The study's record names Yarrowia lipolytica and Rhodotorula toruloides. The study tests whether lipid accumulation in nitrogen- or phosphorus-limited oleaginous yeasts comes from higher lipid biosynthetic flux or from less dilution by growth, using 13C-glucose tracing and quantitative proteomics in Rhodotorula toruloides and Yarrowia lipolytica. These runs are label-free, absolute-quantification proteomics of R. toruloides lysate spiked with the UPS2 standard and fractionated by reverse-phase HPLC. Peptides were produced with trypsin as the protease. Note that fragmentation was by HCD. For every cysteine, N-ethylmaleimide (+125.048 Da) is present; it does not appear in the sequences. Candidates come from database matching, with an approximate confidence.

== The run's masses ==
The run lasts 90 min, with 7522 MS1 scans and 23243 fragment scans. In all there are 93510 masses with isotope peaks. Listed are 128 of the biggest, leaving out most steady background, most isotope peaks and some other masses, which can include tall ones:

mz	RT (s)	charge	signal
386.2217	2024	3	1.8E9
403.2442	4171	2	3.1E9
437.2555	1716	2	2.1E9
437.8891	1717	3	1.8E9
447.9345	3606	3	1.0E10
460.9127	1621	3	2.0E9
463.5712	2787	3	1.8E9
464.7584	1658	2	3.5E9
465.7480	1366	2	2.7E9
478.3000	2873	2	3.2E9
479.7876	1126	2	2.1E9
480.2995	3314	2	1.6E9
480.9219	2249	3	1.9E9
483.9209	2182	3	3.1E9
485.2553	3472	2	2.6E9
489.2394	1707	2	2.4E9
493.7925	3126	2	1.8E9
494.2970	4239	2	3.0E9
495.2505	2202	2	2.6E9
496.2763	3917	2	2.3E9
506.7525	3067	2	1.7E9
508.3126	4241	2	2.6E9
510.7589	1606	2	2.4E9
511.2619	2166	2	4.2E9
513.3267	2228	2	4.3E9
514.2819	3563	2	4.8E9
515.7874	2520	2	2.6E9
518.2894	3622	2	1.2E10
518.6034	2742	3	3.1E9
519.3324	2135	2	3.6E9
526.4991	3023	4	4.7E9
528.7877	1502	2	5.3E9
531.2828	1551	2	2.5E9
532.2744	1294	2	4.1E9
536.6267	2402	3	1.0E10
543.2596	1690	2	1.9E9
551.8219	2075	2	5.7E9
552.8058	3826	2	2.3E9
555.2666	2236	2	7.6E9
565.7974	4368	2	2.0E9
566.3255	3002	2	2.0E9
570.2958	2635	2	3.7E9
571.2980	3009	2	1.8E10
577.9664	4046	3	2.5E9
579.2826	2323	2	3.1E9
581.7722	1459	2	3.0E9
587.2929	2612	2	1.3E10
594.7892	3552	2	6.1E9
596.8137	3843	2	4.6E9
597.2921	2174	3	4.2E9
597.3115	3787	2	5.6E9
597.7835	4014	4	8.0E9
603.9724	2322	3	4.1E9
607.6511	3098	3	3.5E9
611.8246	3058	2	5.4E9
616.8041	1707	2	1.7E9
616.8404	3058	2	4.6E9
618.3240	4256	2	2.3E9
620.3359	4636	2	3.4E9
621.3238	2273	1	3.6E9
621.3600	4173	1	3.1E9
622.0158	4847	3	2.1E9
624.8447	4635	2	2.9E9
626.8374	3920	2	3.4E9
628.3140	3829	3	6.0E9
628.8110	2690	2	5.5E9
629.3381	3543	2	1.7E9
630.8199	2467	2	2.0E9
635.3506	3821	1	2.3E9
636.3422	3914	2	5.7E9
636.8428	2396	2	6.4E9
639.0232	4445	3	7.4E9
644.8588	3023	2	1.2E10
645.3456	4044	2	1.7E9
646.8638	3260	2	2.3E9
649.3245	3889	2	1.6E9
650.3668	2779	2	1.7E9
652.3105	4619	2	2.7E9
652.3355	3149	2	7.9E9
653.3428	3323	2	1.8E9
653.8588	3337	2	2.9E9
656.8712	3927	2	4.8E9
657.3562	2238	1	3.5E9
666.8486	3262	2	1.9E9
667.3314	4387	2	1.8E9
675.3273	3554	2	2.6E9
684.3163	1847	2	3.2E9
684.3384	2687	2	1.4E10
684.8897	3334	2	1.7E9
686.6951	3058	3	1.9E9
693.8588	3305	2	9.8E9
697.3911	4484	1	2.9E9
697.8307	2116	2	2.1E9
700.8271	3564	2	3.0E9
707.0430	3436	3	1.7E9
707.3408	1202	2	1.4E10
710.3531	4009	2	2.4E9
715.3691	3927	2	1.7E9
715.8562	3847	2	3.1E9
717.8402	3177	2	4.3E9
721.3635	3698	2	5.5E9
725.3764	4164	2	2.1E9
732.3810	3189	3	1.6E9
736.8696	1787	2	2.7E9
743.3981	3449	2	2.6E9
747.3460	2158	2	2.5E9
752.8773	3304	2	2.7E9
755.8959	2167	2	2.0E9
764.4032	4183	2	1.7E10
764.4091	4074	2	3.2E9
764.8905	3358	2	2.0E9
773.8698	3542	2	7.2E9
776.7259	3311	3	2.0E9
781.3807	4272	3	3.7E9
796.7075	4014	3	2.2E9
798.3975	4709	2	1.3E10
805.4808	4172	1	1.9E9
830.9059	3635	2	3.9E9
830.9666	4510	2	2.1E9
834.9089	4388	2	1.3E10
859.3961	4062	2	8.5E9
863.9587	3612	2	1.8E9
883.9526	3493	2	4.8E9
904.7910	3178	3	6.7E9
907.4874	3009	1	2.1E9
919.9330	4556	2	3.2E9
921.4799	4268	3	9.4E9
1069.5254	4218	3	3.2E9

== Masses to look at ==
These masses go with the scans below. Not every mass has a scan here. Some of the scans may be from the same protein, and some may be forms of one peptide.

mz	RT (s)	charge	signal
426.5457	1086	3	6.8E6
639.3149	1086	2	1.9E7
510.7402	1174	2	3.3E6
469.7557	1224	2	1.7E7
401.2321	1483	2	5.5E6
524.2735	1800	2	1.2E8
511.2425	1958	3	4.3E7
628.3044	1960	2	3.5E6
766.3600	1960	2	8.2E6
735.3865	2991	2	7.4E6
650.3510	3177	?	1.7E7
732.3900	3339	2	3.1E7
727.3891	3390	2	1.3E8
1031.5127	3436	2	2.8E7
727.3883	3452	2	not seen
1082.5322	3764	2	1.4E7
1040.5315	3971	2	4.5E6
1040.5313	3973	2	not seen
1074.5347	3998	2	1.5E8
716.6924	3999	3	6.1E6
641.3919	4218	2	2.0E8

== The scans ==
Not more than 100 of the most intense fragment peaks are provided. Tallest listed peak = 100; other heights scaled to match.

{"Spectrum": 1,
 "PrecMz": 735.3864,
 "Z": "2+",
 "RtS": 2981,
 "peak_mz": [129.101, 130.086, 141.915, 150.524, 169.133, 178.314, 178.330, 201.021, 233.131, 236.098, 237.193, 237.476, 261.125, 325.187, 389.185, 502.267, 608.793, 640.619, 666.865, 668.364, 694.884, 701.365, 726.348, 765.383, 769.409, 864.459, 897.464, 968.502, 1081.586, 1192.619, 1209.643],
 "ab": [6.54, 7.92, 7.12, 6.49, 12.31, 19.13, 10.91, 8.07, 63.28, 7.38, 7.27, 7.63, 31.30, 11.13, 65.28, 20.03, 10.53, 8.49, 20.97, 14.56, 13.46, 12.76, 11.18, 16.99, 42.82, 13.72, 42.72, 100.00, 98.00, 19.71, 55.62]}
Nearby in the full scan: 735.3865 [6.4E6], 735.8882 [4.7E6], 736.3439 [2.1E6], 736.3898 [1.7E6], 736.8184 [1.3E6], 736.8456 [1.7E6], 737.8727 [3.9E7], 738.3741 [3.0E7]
Ion assignments: 668.364 y6; 769.409 y7 +T; 897.464 y8 +Q; 968.502 y9 +A; 1081.586 y10 +L; 1209.643 y11 +Q; 261.125 b2 +M[Oxidation]L; 389.185 b3 +Q; 502.267 b4 +L; 701.365 b6 +AQ; 129.101 y1-H2O; 130.086 y1-NH3; 1192.619 y11-NH3; 325.187 b3-CH4SO; 233.131 a2
Potential peptides:
1) M[Oxidation]LQLAQTYTASVK, firm
From: RHTO0S29e01200g1_1 (RHTO0S_29e01200g, A0A061BI74)

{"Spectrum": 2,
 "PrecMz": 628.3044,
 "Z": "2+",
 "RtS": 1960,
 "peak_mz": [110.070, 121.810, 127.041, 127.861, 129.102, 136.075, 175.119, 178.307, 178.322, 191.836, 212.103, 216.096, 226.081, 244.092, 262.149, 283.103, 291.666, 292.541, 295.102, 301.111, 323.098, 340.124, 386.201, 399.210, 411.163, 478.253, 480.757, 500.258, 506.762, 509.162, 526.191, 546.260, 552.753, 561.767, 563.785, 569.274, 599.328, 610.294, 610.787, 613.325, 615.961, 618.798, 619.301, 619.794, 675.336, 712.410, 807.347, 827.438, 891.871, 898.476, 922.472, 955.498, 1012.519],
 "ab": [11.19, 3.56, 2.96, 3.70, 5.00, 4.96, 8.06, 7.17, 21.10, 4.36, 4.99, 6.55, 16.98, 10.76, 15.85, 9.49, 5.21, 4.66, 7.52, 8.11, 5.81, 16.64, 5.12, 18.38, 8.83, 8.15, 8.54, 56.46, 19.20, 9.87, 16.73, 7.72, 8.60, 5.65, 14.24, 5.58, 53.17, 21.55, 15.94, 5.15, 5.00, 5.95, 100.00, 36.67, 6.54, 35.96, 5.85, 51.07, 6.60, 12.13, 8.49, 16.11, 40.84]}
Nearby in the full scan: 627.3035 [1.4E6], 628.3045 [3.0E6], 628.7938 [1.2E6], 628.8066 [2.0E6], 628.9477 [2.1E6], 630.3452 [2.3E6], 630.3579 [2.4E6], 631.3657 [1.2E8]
Ion assignments: 175.119 y1 +R; 262.149 y2 +S; 399.210 y3 +H; 500.258 y4 +T; 599.328 y5 +V; 712.410 y6 +I; 827.438 y7 +D; 898.476 y8 +A; 955.498 y9 +G; 478.253 y9++; 1012.519 y10 +G; 506.762 y10++; 563.785 y11++ +N; 244.092 b2 +EN; 301.111 b3 +G; 226.081 b2-H2O; 283.103 b3-H2O; 340.124 b4-H2O; 411.163 b5-H2O; 526.191 b6-H2O; 216.096 a2; 619.301 prec-H2O++; 619.794 prec-NH3++; 110.070 immonium H
Potential peptides:
1) ENGGADIVTHSR, firm
From: KRI1-like family C-terminal-domain containing protein (FGENESH: predicted gene_9.304, A0A0K3CK79)

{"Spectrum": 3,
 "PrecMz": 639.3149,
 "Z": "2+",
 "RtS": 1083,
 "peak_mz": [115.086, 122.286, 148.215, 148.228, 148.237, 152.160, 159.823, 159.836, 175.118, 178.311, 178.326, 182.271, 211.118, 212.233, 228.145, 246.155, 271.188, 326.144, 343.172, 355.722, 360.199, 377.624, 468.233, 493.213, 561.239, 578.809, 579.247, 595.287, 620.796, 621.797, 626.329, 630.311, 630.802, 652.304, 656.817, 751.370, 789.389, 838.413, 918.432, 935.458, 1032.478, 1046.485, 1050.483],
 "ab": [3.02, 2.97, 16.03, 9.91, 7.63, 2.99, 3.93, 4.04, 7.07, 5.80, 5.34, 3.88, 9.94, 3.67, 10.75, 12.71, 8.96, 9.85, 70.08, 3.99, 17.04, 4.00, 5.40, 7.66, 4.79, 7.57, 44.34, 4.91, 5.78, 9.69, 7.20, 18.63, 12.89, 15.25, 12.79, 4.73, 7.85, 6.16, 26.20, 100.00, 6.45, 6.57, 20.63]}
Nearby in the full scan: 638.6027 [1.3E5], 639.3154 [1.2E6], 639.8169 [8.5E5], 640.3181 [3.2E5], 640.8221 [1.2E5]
Ion assignments: 175.118 y1 +R; 360.199 y3 +QG; 652.304 y5 +YE; 751.370 y6 +V; 838.413 y7 +S; 935.458 y8 +P; 468.233 y8++; 1050.483 y9 +D; 228.145 b2 +AR; 343.172 b3 +D; 626.329 b6 +PSV; 789.389 b7 +Y; 918.432 b8 +E; 1046.485 b9 +Q; 1032.478 y9-H2O; 595.287 y10-NH3++; 211.118 b2-NH3; 326.144 b3-NH3; 630.311 prec-H2O++; 630.802 prec-NH3++
Potential peptides:
1) ARDPSVYEQGR, firm
From: KRI1-like family C-terminal-domain containing protein (FGENESH: predicted gene_9.304, A0A0K3CK79)

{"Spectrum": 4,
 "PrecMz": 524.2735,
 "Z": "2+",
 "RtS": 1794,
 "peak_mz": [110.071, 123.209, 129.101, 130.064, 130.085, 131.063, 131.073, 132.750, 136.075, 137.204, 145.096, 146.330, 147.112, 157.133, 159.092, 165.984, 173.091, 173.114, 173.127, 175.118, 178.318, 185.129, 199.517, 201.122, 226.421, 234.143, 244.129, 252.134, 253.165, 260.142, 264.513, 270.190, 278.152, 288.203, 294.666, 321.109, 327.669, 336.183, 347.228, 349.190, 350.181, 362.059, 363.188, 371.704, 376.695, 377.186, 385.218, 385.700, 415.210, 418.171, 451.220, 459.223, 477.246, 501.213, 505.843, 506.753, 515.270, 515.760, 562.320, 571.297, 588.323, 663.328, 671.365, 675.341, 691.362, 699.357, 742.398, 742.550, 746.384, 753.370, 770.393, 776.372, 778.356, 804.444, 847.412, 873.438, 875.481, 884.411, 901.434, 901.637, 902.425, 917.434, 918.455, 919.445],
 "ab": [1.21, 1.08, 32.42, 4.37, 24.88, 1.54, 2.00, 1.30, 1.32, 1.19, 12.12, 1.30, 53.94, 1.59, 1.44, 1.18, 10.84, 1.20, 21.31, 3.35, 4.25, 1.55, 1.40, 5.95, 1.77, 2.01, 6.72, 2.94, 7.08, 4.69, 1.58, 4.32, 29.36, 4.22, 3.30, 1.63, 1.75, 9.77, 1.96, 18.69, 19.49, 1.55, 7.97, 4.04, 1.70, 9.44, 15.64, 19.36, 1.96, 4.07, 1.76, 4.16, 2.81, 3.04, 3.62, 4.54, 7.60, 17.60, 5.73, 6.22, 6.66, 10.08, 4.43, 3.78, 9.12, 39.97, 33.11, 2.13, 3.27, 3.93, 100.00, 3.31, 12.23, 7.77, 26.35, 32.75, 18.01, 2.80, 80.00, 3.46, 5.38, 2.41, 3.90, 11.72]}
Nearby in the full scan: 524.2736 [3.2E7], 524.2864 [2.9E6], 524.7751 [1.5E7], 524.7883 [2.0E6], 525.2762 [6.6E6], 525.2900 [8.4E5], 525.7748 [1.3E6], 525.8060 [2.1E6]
Ion assignments: 147.112 y1 +K; 278.152 y2 +M; 349.190 y3 +A; 477.246 y4 +Q; 663.328 y5 +W; 778.356 y6 +D; 270.190 b2 +LR; 385.218 b3 +D; 571.297 b4 +W; 699.357 b5 +Q; 350.181 b5++; 770.393 b6 +A; 385.700 b6++; 901.434 b7 +M; 451.220 b7++; 129.101 y1-H2O; 130.085 y1-NH3; 260.142 y2-H2O; 917.434 y7-NH3; 253.165 b2-NH3; 753.370 b6-NH3; 376.695 b6-H2O++; 377.186 b6-NH3++; 884.411 b7-NH3; 671.365 a5; 742.398 a6; 873.438 a7; 515.270 prec-H2O++; 515.760 prec-NH3++; 159.092 immonium W
Potential peptides:
1) LRDWQAMK, firm
From: RHTO0S29e01200g1_1 (RHTO0S_29e01200g, A0A061BI74)
Likely also present: TAALESQISK (2+), giving 173.091 b2; 234.143 y2; 244.129 b3; 347.228 y3; 562.320 y5; 691.362 y6; 804.444 y7; 875.481 y8

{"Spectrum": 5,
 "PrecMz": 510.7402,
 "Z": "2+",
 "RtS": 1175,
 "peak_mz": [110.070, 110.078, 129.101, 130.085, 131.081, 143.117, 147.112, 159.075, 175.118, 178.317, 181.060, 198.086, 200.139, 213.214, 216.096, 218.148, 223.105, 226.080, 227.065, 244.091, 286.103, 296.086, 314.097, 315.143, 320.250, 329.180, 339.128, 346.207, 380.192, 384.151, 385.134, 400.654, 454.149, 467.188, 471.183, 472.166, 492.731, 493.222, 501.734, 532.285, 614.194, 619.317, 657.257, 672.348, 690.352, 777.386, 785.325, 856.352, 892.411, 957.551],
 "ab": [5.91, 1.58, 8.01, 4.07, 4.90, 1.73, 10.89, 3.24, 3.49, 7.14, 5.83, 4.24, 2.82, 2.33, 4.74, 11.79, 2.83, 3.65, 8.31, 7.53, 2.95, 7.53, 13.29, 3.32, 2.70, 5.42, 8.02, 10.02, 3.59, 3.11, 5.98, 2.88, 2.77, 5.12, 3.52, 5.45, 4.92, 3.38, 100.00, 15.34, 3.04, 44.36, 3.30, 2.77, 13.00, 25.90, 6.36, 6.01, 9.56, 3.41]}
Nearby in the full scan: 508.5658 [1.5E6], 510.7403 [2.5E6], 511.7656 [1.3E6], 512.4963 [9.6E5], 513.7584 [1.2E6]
Ion assignments: 147.112 y1 +K; 218.148 y2 +A; 346.207 y3 +Q; 532.285 y4 +W; 619.317 y5 +S; 690.352 y6 +A; 777.386 y7 +S; 892.411 y8 +D; 244.091 b2 +QD; 129.101 y1-H2O; 130.085 y1-NH3; 200.139 y2-H2O; 329.180 y3-NH3; 672.348 y6-H2O; 380.192 y7-H2O++; 226.080 b2-H2O; 227.065 b2-NH3; 314.097 b3-NH3; 384.151 b4-H2O; 385.134 b4-NH3; 471.183 b5-H2O; 472.166 b5-NH3; 657.257 b6-H2O; 785.325 b7-H2O; 856.352 b8-H2O; 216.096 a2; 501.734 prec-H2O++; 131.081 int SA-CO; 159.075 int SA; 315.143 int WQ
Potential peptides:
1) QDSASWQAK, firm
From: KRI1-like family C-terminal-domain containing protein (FGENESH: predicted gene_9.304, A0A0K3CK79)

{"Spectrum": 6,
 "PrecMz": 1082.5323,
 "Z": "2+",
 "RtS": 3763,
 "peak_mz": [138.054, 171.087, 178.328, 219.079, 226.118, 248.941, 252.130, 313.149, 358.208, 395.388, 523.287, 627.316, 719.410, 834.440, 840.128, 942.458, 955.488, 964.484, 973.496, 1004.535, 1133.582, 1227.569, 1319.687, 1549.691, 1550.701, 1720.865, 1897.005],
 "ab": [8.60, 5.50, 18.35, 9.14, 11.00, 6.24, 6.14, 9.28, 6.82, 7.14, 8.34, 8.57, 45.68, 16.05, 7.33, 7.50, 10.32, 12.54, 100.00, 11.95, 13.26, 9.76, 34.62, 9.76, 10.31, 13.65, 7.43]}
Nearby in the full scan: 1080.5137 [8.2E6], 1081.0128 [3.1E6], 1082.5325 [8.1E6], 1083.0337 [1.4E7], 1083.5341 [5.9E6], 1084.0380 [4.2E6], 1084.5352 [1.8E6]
Ion assignments: 523.287 y4; 719.410 y6 +PV; 834.440 y7 +D; 1004.535 y9 +AV; 1133.582 y10 +E; 1319.687 y12 +SV; 1720.865 y17; 973.496 y19++ +PQ; 219.079 b2 +AM[Oxidation]; 358.208 y3-H2O; 964.484 y19-H2O++; 226.118 int PQ; 313.149 int PQS
Potential peptides:
1) AM[Oxidation]PQSGTGVSVEAVDPVFQTK, good
From: RHTO0S29e01200g1_1 (RHTO0S_29e01200g, A0A061BI74)

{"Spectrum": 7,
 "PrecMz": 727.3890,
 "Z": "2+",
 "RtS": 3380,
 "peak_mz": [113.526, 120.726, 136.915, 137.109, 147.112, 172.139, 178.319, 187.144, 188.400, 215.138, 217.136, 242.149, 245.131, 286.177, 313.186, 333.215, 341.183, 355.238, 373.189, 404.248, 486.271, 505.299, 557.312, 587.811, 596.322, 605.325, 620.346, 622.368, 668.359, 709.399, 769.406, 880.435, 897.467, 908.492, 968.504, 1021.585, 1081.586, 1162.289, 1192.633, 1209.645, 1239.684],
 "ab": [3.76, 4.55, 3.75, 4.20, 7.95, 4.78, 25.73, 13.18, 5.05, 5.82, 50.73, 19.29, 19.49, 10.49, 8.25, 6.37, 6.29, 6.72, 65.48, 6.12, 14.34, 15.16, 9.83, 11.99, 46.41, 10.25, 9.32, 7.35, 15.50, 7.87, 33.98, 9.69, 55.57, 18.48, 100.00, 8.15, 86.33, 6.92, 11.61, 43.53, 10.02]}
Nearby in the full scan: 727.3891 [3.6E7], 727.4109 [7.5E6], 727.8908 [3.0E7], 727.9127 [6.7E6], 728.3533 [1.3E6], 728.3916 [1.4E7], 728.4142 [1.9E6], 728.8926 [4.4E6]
Relative to scan 1, the neutral mass is about 15.99 Da lighter. Recurring here: that scan's y6, y7, y8, y9, y10 and y11. Shifted by that mass: that scan's b2 to 245.131, b3 to 373.189, b4 to 486.271.
Ion assignments: 147.112 y1 +K; 333.215 y3 +SV; 404.248 y4 +A; 505.299 y5 +T; 668.359 y6 +Y; 769.406 y7 +T; 897.467 y8 +Q; 968.504 y9 +A; 1081.586 y10 +L; 1209.645 y11 +Q; 605.325 y11++; 245.131 b2 +ML; 373.189 b3 +Q; 486.271 b4 +L; 557.312 b5 +A; 880.435 y8-NH3; 596.322 y11-H2O++; 217.136 a2; 242.149 int LQ; 313.186 int QLA
Potential peptides:
1) MLQLAQTYTASVK, firm
From: RHTO0S29e01200g1_1 (RHTO0S_29e01200g, A0A061BI74)
Likely also present: TIAFLAQSPQLHK (2+), giving 215.138 b2; 286.177 b3; 622.368 y5; 709.399 y6; 908.492 y8; 1239.684 y11

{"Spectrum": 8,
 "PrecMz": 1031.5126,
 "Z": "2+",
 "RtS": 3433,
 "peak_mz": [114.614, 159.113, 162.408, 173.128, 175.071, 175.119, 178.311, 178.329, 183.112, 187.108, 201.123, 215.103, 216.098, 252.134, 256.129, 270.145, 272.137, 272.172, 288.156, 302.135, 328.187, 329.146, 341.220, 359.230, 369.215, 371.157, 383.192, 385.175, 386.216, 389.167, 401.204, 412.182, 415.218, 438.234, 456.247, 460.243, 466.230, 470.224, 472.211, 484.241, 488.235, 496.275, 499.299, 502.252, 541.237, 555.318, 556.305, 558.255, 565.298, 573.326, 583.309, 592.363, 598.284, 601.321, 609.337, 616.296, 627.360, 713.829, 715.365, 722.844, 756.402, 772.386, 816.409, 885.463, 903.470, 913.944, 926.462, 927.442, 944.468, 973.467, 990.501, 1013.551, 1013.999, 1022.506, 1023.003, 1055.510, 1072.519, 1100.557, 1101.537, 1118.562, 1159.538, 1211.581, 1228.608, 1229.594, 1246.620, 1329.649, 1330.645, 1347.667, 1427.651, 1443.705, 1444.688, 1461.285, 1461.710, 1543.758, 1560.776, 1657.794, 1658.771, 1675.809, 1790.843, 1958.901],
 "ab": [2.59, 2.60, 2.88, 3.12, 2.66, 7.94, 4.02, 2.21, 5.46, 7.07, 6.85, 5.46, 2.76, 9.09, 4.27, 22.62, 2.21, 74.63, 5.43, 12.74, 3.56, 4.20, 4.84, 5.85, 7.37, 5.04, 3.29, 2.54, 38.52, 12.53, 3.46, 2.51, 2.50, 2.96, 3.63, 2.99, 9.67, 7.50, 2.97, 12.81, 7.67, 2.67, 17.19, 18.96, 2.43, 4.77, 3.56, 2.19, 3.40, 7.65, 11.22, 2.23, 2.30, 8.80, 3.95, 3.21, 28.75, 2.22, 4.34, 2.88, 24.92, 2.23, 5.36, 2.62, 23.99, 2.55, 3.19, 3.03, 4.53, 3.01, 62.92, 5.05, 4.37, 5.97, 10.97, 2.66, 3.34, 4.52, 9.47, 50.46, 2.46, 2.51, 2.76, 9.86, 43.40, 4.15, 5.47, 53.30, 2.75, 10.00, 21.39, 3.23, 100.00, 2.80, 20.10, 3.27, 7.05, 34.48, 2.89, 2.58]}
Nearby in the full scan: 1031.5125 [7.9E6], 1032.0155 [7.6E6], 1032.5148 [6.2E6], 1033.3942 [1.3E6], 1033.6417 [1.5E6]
Ion assignments: 175.119 y1 +R; 272.172 y2 +P; 386.216 y3 +N; 499.299 y4 +L; 627.360 y5 +Q; 756.402 y6 +E; 903.470 y7 +F; 990.501 y8 +S; 1118.562 y9 +Q; 1246.620 y10 +Q; 1347.667 y11 +T; 1461.710 y12 +N; 1560.776 y13 +V; 1675.809 y14 +D; 201.123 b2 +LS; 288.156 b3 +S; 502.252 b5 +VD; 601.321 b6 +V; 715.365 b7 +N; 816.409 b8 +T; 944.468 b9 +Q; 1072.519 b10 +Q; 1790.843 b16; 885.463 y7-H2O; 973.467 y8-NH3; 1100.557 y9-H2O; 1101.537 y9-NH3; 1228.608 y10-H2O; 1229.594 y10-NH3; 1329.649 y11-H2O; 1330.645 y11-NH3; 1443.705 y12-H2O; 1444.688 y12-NH3; 722.844 y12-NH3++; 1543.758 y13-NH3; 772.386 y13-NH3++; 1657.794 y14-H2O; 183.112 b2-H2O; 270.145 b3-H2O; 369.215 b4-H2O; 484.241 b5-H2O; 583.309 b6-H2O; 926.462 b9-H2O; 927.442 b9-NH3; 1055.510 b10-NH3; 173.128 a2; 573.326 a6; 1022.506 prec-H2O++; 1023.003 prec-NH3++; 159.113 int SV-CO; 175.071 int SS; 187.108 int SV; 215.103 int VD; 216.098 int NT; 302.135 int SVD; 329.146 int DVN; 389.167 int SSVD; 401.204 int SVDV
Potential peptides:
1) LSSVDVNTQQSFEQLNPR, firm
From: RHTO0S29e01200g1_1 (RHTO0S_29e01200g, A0A061BI74)

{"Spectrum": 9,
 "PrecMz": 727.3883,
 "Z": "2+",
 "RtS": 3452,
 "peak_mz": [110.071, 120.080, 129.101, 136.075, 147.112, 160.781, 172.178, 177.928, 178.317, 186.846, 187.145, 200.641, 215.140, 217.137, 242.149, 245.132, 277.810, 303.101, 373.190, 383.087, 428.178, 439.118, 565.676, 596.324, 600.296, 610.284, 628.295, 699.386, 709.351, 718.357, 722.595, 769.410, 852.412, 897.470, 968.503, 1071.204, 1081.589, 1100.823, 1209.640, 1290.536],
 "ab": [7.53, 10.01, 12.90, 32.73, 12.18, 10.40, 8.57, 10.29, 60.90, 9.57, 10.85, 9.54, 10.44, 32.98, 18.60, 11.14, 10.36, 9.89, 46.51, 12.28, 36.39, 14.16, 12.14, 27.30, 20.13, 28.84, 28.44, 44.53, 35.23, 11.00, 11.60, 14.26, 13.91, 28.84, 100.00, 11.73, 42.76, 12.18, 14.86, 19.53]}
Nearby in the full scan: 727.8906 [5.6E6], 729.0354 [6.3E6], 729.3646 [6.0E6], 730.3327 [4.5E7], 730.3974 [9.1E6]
Same precursor as scan 7. Recurring here: scan 7's b2, b3, y1, y7, y8, y9, y10 and y11.
Ion assignments: 147.112 y1 +K; 769.410 y7; 897.470 y8 +Q; 968.503 y9 +A; 1081.589 y10 +L; 1209.640 y11 +Q; 245.132 b2 +ML; 373.190 b3 +Q; 129.101 y1-H2O; 596.324 y11-H2O++; 217.137 a2; 242.149 int LQ; 136.075 immonium Y
Potential peptides:
1) MLQLAQTYTASVK, firm
From: RHTO0S29e01200g1_1 (RHTO0S_29e01200g, A0A061BI74)

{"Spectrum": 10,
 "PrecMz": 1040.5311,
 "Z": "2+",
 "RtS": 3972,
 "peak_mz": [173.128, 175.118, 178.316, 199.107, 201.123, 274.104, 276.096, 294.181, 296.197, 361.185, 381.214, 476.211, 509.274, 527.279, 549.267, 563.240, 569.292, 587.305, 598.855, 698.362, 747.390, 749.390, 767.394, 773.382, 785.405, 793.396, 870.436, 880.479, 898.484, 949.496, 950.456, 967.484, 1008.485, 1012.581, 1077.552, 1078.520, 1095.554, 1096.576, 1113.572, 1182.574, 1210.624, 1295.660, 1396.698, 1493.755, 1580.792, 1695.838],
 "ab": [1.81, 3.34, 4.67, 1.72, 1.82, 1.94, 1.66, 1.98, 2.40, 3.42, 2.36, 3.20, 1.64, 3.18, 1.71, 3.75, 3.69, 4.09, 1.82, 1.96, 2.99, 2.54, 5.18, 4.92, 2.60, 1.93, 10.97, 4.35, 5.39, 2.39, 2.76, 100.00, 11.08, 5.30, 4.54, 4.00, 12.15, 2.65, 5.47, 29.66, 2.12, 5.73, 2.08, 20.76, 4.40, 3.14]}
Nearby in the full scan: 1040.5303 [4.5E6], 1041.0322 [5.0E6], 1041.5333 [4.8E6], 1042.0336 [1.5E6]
Ion assignments: 175.118 y1 +R; 361.185 y3 +AD; 476.211 y4 +D; 563.240 y5 +S; 773.382 y7 +PL; 870.436 y8 +P; 967.484 y9 +P; 1095.554 y10 +Q; 1182.574 y11 +S; 1295.660 y12 +I; 1396.698 y13 +T; 1493.755 y14 +P; 747.390 y14++; 1580.792 y15 +S; 1695.838 y16 +D; 201.123 b2 +LS; 587.305 b6; 785.405 b8 +PT; 898.484 b9 +I; 1113.572 b11 +SQ; 1210.624 b12 +P; 950.456 y9-NH3; 1077.552 y10-H2O; 1078.520 y10-NH3; 296.197 b3-H2O; 569.292 b6-H2O; 767.394 b8-H2O; 880.479 b9-H2O; 173.128 a2; 199.107 int PT; 274.104 int ADS; 527.279 int PTISQ
Potential peptides:
1) LSLADSPTISQPPPLSDADR, firm
From: BY PROTMAP: gi|647403113|emb|CDR49271.1| RHTO0S25e00144g1_1 [Rhodosporidium toruloides] (FGENESH: predicted gene_9.427, A0A0K3CL89)

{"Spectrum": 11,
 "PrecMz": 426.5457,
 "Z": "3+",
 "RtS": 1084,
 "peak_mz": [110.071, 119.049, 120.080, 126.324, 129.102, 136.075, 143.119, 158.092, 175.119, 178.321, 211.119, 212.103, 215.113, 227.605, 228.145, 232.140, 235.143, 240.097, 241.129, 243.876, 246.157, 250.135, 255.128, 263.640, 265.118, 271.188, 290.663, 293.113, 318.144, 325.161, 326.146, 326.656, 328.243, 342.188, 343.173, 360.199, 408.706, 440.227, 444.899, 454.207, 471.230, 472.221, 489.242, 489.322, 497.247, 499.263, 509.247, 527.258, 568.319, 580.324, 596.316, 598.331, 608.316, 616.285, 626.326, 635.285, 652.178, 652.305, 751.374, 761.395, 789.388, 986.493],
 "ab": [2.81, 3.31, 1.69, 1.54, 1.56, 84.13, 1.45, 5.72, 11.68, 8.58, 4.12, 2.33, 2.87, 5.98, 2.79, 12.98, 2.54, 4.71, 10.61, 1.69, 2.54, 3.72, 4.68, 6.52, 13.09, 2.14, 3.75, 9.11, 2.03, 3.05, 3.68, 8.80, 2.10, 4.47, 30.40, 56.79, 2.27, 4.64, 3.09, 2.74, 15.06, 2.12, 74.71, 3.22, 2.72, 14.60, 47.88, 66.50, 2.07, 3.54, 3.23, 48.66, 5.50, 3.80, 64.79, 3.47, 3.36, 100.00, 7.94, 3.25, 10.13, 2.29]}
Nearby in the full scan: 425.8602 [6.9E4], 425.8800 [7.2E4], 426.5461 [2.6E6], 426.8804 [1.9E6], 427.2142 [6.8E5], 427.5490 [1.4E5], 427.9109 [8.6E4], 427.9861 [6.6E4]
Same neutral mass as scan 3, at another charge and at about the same time. Recurring here: scan 3's b2, b3, b6, b7, y1, y3, y5 and y6.
Ion assignments: 175.119 y1 +R; 232.140 y2 +G; 360.199 y3 +Q; 489.242 y4 +E; 652.305 y5 +Y; 326.656 y5++; 751.374 y6 +V; 228.145 b2 +AR; 343.173 b3 +D; 440.227 b4 +P; 527.258 b5 +S; 626.326 b6 +V; 789.388 b7 +Y; 158.092 y1-NH3; 215.113 y2-NH3; 342.188 y3-H2O; 471.230 y4-H2O; 635.285 y5-NH3; 318.144 y5-NH3++; 211.119 b2-NH3; 325.161 b3-H2O; 326.146 b3-NH3; 212.103 b4-NH3++; 509.247 b5-H2O; 255.128 b5-H2O++; 608.316 b6-H2O; 499.263 a5; 598.331 a6; 761.395 a7; 265.118 int YE-CO; 293.113 int YE; 136.075 immonium Y
Potential peptides:
1) ARDPSVYEQGR, firm
From: KRI1-like family C-terminal-domain containing protein (FGENESH: predicted gene_9.304, A0A0K3CK79)

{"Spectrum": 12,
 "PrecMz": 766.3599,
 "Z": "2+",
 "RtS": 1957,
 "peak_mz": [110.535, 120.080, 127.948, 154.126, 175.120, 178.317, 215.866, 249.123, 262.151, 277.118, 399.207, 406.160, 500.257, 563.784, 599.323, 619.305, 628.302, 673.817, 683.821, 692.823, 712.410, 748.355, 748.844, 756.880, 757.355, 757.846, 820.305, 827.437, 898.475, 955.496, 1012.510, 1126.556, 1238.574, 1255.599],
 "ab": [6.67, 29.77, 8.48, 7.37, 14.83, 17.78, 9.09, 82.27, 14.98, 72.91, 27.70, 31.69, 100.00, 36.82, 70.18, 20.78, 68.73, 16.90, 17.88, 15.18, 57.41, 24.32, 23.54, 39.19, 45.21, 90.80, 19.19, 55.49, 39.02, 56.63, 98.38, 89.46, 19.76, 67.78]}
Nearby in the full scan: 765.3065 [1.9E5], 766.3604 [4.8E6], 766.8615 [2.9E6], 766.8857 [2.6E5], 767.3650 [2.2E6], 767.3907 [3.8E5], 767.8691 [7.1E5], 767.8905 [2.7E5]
Against scan 2, this peptide measures about 276.11 Da heavier. The two peak together, so the shorter may have broken off the longer in the ion source. Shared peaks include scan 2's y4, y5, y6, y7, y8, y9, y10 and y11++.
Ion assignments: 175.120 y1 +R; 262.151 y2 +S; 399.207 y3 +H; 500.257 y4 +T; 599.323 y5 +V; 712.410 y6 +I; 827.437 y7 +D; 898.475 y8 +A; 955.496 y9 +G; 1012.510 y10 +G; 1126.556 y11 +N; 563.784 y11++; 1255.599 y12 +E; 628.302 y12++; 692.823 y13++ +E; 277.118 b2 +FE; 406.160 b3 +E; 820.305 b8; 1238.574 y12-NH3; 619.305 y12-H2O++; 683.821 y13-H2O++; 249.123 a2; 757.355 prec-H2O++; 757.846 prec-NH3++; 120.080 immonium F
Potential peptides:
1) FEENGGADIVTHSR, firm
From: KRI1-like family C-terminal-domain containing protein (FGENESH: predicted gene_9.304, A0A0K3CK79)

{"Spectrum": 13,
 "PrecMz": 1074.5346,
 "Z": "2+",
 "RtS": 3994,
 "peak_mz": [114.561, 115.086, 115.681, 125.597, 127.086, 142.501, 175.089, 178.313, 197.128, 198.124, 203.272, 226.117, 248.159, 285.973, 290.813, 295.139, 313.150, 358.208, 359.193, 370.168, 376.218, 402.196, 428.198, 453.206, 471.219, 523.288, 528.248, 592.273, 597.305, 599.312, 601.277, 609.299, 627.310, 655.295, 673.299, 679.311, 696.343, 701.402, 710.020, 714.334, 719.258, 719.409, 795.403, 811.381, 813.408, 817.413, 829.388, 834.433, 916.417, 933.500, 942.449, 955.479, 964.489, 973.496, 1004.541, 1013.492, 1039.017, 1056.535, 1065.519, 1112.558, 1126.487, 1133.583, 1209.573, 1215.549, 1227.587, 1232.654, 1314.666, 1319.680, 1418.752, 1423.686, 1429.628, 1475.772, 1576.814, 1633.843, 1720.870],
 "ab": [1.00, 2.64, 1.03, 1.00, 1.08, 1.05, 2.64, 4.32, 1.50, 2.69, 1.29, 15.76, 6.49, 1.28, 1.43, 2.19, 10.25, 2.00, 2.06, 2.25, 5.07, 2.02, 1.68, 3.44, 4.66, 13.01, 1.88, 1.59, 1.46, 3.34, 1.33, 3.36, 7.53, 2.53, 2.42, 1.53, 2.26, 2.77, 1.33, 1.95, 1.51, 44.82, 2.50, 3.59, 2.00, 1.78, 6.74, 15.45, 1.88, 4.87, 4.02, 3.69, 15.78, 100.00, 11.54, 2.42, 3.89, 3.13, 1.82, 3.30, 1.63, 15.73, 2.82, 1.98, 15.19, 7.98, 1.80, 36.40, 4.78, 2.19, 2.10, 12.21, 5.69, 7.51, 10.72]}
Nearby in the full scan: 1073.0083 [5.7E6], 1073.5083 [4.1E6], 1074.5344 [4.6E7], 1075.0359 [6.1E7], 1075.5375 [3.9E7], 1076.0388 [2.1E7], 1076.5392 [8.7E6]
Against scan 6, this peptide measures about 16.00 Da lighter. The peaks in common include scan 6's y4, y6, y7, y9, y10, y12, y17 and y19++.
Ion assignments: 248.159 y2 +TK; 376.218 y3 +Q; 523.288 y4 +F; 719.409 y6 +PV; 834.433 y7 +D; 933.500 y8 +V; 1004.541 y9 +A; 1133.583 y10 +E; 1232.654 y11 +V; 1319.680 y12 +S; 1418.752 y13 +V; 1475.772 y14 +G; 1576.814 y15 +T; 1633.843 y16 +G; 1720.870 y17 +S; 973.496 y19++ +PQ; 1039.017 y20++ +M; 428.198 b4; 673.299 b7 +SGT; 829.388 b9 +GV; 916.417 b10 +S; 358.208 y3-H2O; 359.193 y3-NH3; 701.402 y6-H2O; 964.489 y19-H2O++; 811.381 b9-H2O; 175.089 a2; 1065.519 prec-H2O++; 197.128 int PV; 198.124 int PQ-CO; 226.117 int PQ; 295.139 int PQS-H2O; 313.150 int PQS; 471.219 int PQSGT
Potential peptides:
1) AMPQSGTGVSVEAVDPVFQTK, firm
From: RHTO0S29e01200g1_1 (RHTO0S_29e01200g, A0A061BI74)

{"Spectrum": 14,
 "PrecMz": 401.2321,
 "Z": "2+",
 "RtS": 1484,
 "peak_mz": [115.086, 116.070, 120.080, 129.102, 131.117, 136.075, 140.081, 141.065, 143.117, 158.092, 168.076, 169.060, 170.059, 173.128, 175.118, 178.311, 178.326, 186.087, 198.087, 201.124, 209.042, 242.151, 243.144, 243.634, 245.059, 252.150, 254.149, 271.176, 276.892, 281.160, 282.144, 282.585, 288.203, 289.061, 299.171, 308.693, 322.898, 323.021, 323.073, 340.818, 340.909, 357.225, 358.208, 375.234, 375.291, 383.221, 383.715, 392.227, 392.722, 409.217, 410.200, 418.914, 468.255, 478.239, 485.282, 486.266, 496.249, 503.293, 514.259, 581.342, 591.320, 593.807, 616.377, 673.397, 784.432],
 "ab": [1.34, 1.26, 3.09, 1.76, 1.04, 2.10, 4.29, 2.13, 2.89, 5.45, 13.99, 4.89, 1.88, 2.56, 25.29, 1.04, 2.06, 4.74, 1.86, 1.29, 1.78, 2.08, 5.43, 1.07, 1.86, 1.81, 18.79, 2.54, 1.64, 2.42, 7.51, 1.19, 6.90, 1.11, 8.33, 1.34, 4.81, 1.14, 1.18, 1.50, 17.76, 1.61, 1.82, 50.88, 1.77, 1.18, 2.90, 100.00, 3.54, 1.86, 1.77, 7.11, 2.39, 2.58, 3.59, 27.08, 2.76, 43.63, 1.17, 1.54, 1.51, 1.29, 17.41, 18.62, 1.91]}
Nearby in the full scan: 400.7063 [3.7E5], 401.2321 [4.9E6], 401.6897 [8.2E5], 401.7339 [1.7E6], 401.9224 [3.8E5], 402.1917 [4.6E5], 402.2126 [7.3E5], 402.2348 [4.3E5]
Ion assignments: 175.118 y1 +R; 288.203 y2 +I; 375.234 y3 +S; 503.293 y4 +Q; 252.150 y4++; 616.377 y5 +I; 308.693 y5++; 673.397 y6 +G; 186.087 b2 +QG; 299.171 b3 +I; 514.259 b5 +QS; 357.225 y3-H2O; 358.208 y3-NH3; 485.282 y4-H2O; 486.266 y4-NH3; 243.144 y4-H2O++; 243.634 y4-NH3++; 168.076 b2-H2O; 169.060 b2-NH3; 281.160 b3-H2O; 282.144 b3-NH3; 409.217 b4-H2O; 410.200 b4-NH3; 496.249 b5-H2O; 158.092 a2; 271.176 a3; 392.227 prec-H2O++; 392.722 prec-NH3++; 173.128 int SI-CO; 201.124 int SI; 242.151 int IQ
Potential peptides:
1) QGIQSIR, firm
From: Mitochondrial fission process protein 1 (FGENESH: predicted gene_8.434, A0A0K3CIC9)

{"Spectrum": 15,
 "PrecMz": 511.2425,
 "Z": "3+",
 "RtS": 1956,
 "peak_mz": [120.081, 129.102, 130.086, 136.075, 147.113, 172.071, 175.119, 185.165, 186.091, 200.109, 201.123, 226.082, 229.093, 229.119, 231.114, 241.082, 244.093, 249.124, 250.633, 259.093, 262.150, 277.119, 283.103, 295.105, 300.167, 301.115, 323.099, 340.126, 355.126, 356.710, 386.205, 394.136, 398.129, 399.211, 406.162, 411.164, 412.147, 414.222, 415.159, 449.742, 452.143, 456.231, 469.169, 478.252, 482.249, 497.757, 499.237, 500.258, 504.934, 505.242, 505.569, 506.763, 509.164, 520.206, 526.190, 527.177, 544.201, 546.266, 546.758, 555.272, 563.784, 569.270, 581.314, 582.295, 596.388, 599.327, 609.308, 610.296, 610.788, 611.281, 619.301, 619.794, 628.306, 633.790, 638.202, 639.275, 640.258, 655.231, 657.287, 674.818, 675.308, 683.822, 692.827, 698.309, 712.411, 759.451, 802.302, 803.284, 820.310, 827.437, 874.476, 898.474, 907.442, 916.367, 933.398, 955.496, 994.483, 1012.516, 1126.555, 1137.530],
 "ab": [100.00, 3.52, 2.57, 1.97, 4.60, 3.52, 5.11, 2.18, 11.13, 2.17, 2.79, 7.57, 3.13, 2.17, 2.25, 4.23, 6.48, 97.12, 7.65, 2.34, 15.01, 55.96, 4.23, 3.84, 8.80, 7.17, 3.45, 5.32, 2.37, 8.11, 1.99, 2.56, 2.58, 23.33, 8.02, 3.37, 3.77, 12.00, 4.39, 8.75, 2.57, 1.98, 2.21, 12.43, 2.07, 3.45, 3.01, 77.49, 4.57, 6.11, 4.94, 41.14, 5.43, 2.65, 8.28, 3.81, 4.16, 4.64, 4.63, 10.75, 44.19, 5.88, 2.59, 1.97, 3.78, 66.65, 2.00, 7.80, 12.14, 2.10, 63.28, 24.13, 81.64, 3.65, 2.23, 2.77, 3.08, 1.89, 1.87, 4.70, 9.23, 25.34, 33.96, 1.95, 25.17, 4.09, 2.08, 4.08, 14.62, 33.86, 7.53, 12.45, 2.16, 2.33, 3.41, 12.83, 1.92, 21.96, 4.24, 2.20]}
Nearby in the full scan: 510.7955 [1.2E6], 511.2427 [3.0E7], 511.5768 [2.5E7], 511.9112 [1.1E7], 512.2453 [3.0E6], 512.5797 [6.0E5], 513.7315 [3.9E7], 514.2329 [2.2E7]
Same neutral mass as scan 12, in a different charge state and at about the same time. Recurring here: that scan's y7, y8, y9, y10, y11, y11++, y12++ and y13++.
Ion assignments: 175.119 y1 +R; 262.150 y2 +S; 399.211 y3 +H; 200.109 y3++; 500.258 y4 +T; 250.633 y4++; 599.327 y5 +V; 300.167 y5++; 712.411 y6 +I; 356.710 y6++; 827.437 y7 +D; 414.222 y7++; 898.474 y8 +A; 449.742 y8++; 955.496 y9 +G; 478.252 y9++; 1012.516 y10 +G; 506.763 y10++; 1126.555 y11 +N; 563.784 y11++; 628.306 y12++ +E; 692.827 y13++ +E; 277.119 b2 +FE; 406.162 b3 +E; 520.206 b4 +N; 820.310 b8; 933.398 b9 +I; 482.249 y4-H2O; 581.314 y5-H2O; 582.295 y5-NH3; 497.757 y10-H2O++; 555.272 y11-NH3++; 619.301 y12-H2O++; 619.794 y12-NH3++; 683.822 y13-H2O++; 802.302 b8-H2O; 803.284 b8-NH3; 916.367 b9-NH3; 249.124 a2; 505.242 prec-H2O+++; 505.569 prec-NH3+++; 172.071 int NG; 201.123 int VT; 226.082 int EN-H2O; 229.093 int NGG; 229.119 int DI; 241.082 int EE-H2O; 244.093 int EN; 259.093 int EE; 283.103 int ENG-H2O; 301.115 int ENG; 120.081 immonium F
Potential peptides:
1) FEENGGADIVTHSR, firm
From: KRI1-like family C-terminal-domain containing protein (FGENESH: predicted gene_9.304, A0A0K3CK79)

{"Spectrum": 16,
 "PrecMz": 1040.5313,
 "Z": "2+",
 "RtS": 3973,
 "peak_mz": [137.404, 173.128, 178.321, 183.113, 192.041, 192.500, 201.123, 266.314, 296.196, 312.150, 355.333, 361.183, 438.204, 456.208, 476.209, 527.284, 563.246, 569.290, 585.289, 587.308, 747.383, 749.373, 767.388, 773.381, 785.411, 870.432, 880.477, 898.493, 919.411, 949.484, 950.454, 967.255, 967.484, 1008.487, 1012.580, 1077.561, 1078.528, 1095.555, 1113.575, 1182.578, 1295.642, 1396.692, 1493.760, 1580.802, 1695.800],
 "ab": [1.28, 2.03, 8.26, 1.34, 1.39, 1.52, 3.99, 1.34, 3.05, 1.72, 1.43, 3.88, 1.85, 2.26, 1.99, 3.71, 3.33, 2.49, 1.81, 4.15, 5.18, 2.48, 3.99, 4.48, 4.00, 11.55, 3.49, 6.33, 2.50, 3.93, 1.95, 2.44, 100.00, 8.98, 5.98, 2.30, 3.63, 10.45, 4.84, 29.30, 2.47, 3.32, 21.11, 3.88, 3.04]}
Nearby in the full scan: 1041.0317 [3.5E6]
Same precursor as scan 10 and at about the same time. Shared peaks include that scan's y9, y10, y11, y12, y13, y14, y14++ and y15.
Ion assignments: 361.183 y3 +ADR; 476.209 y4 +D; 563.246 y5 +S; 773.381 y7 +PL; 870.432 y8 +P; 967.484 y9 +P; 1095.555 y10 +Q; 1182.578 y11 +S; 1295.642 y12 +I; 1396.692 y13 +T; 1493.760 y14 +P; 747.383 y14++; 1580.802 y15 +S; 1695.800 y16 +D; 201.123 b2 +LS; 587.308 b6; 785.411 b8 +PT; 898.493 b9 +I; 1113.575 b11 +SQ; 949.484 y9-H2O; 950.454 y9-NH3; 1078.528 y10-NH3; 183.113 b2-H2O; 296.196 b3-H2O; 569.290 b6-H2O; 767.388 b8-H2O; 880.477 b9-H2O; 173.128 a2; 527.284 int PTISQ
Potential peptides:
1) LSLADSPTISQPPPLSDADR, firm
From: BY PROTMAP: gi|647403113|emb|CDR49271.1| RHTO0S25e00144g1_1 [Rhodosporidium toruloides] (FGENESH: predicted gene_9.427, A0A0K3CL89)

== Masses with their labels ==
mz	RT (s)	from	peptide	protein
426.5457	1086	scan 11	ARDPSVYEQGR	KRI1-like family C-terminal-domain containing protein (A0A0K3CK79)
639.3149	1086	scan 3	ARDPSVYEQGR	KRI1-like family C-terminal-domain containing protein (A0A0K3CK79)
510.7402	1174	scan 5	QDSASWQAK	KRI1-like family C-terminal-domain containing protein (A0A0K3CK79)
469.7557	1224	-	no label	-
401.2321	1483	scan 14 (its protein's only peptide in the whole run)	QGIQSIR	Mitochondrial fission process protein 1 (A0A0K3CIC9) (rests on one peptide)
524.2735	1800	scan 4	LRDWQAMK	RHTO0S29e01200g1_1 (A0A061BI74)
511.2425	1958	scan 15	FEENGGADIVTHSR	KRI1-like family C-terminal-domain containing protein (A0A0K3CK79)
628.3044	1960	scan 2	ENGGADIVTHSR	KRI1-like family C-terminal-domain containing protein (A0A0K3CK79)
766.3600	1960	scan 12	FEENGGADIVTHSR	KRI1-like family C-terminal-domain containing protein (A0A0K3CK79)
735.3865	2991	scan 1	M[Oxidation]LQLAQTYTASVK	RHTO0S29e01200g1_1 (A0A061BI74)
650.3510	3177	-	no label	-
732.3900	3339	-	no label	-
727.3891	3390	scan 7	MLQLAQTYTASVK	RHTO0S29e01200g1_1 (A0A061BI74)
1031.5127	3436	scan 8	LSSVDVNTQQSFEQLNPR	RHTO0S29e01200g1_1 (A0A061BI74)
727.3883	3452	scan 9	MLQLAQTYTASVK	RHTO0S29e01200g1_1 (A0A061BI74)
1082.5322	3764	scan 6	AM[Oxidation]PQSGTGVSVEAVDPVFQTK	RHTO0S29e01200g1_1 (A0A061BI74)
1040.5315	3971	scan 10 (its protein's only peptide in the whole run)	LSLADSPTISQPPPLSDADR	BY PROTMAP: gi|647403113|emb|CDR49271.1| RHTO0S25e00144g1_1 [Rhodosporidium toruloides] (A0A0K3CL89) (rests on one peptide)
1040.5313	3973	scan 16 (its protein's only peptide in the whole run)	LSLADSPTISQPPPLSDADR	BY PROTMAP: gi|647403113|emb|CDR49271.1| RHTO0S25e00144g1_1 [Rhodosporidium toruloides] (A0A0K3CL89) (rests on one peptide)
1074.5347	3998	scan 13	AMPQSGTGVSVEAVDPVFQTK	RHTO0S29e01200g1_1 (A0A061BI74)
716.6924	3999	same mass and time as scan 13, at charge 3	AMPQSGTGVSVEAVDPVFQTK	RHTO0S29e01200g1_1 (A0A061BI74)
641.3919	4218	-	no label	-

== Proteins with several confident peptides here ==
- Scans 1, 4, 6, 7, 8, 9 and 13: 4 peptides of RHTO0S29e01200g1_1 (RHTO0S_29e01200g, A0A061BI74). These scans cover residues 78-98, 126-143, 235-242 and 252-264 of its 313 residues.
- Scans 2, 3, 5, 11, 12 and 15: 4 peptides of KRI1-like family C-terminal-domain containing protein (FGENESH: predicted gene_9.304, A0A0K3CK79). These scans cover residues 93-103, 316-329 and 583-591 of its 688 residues.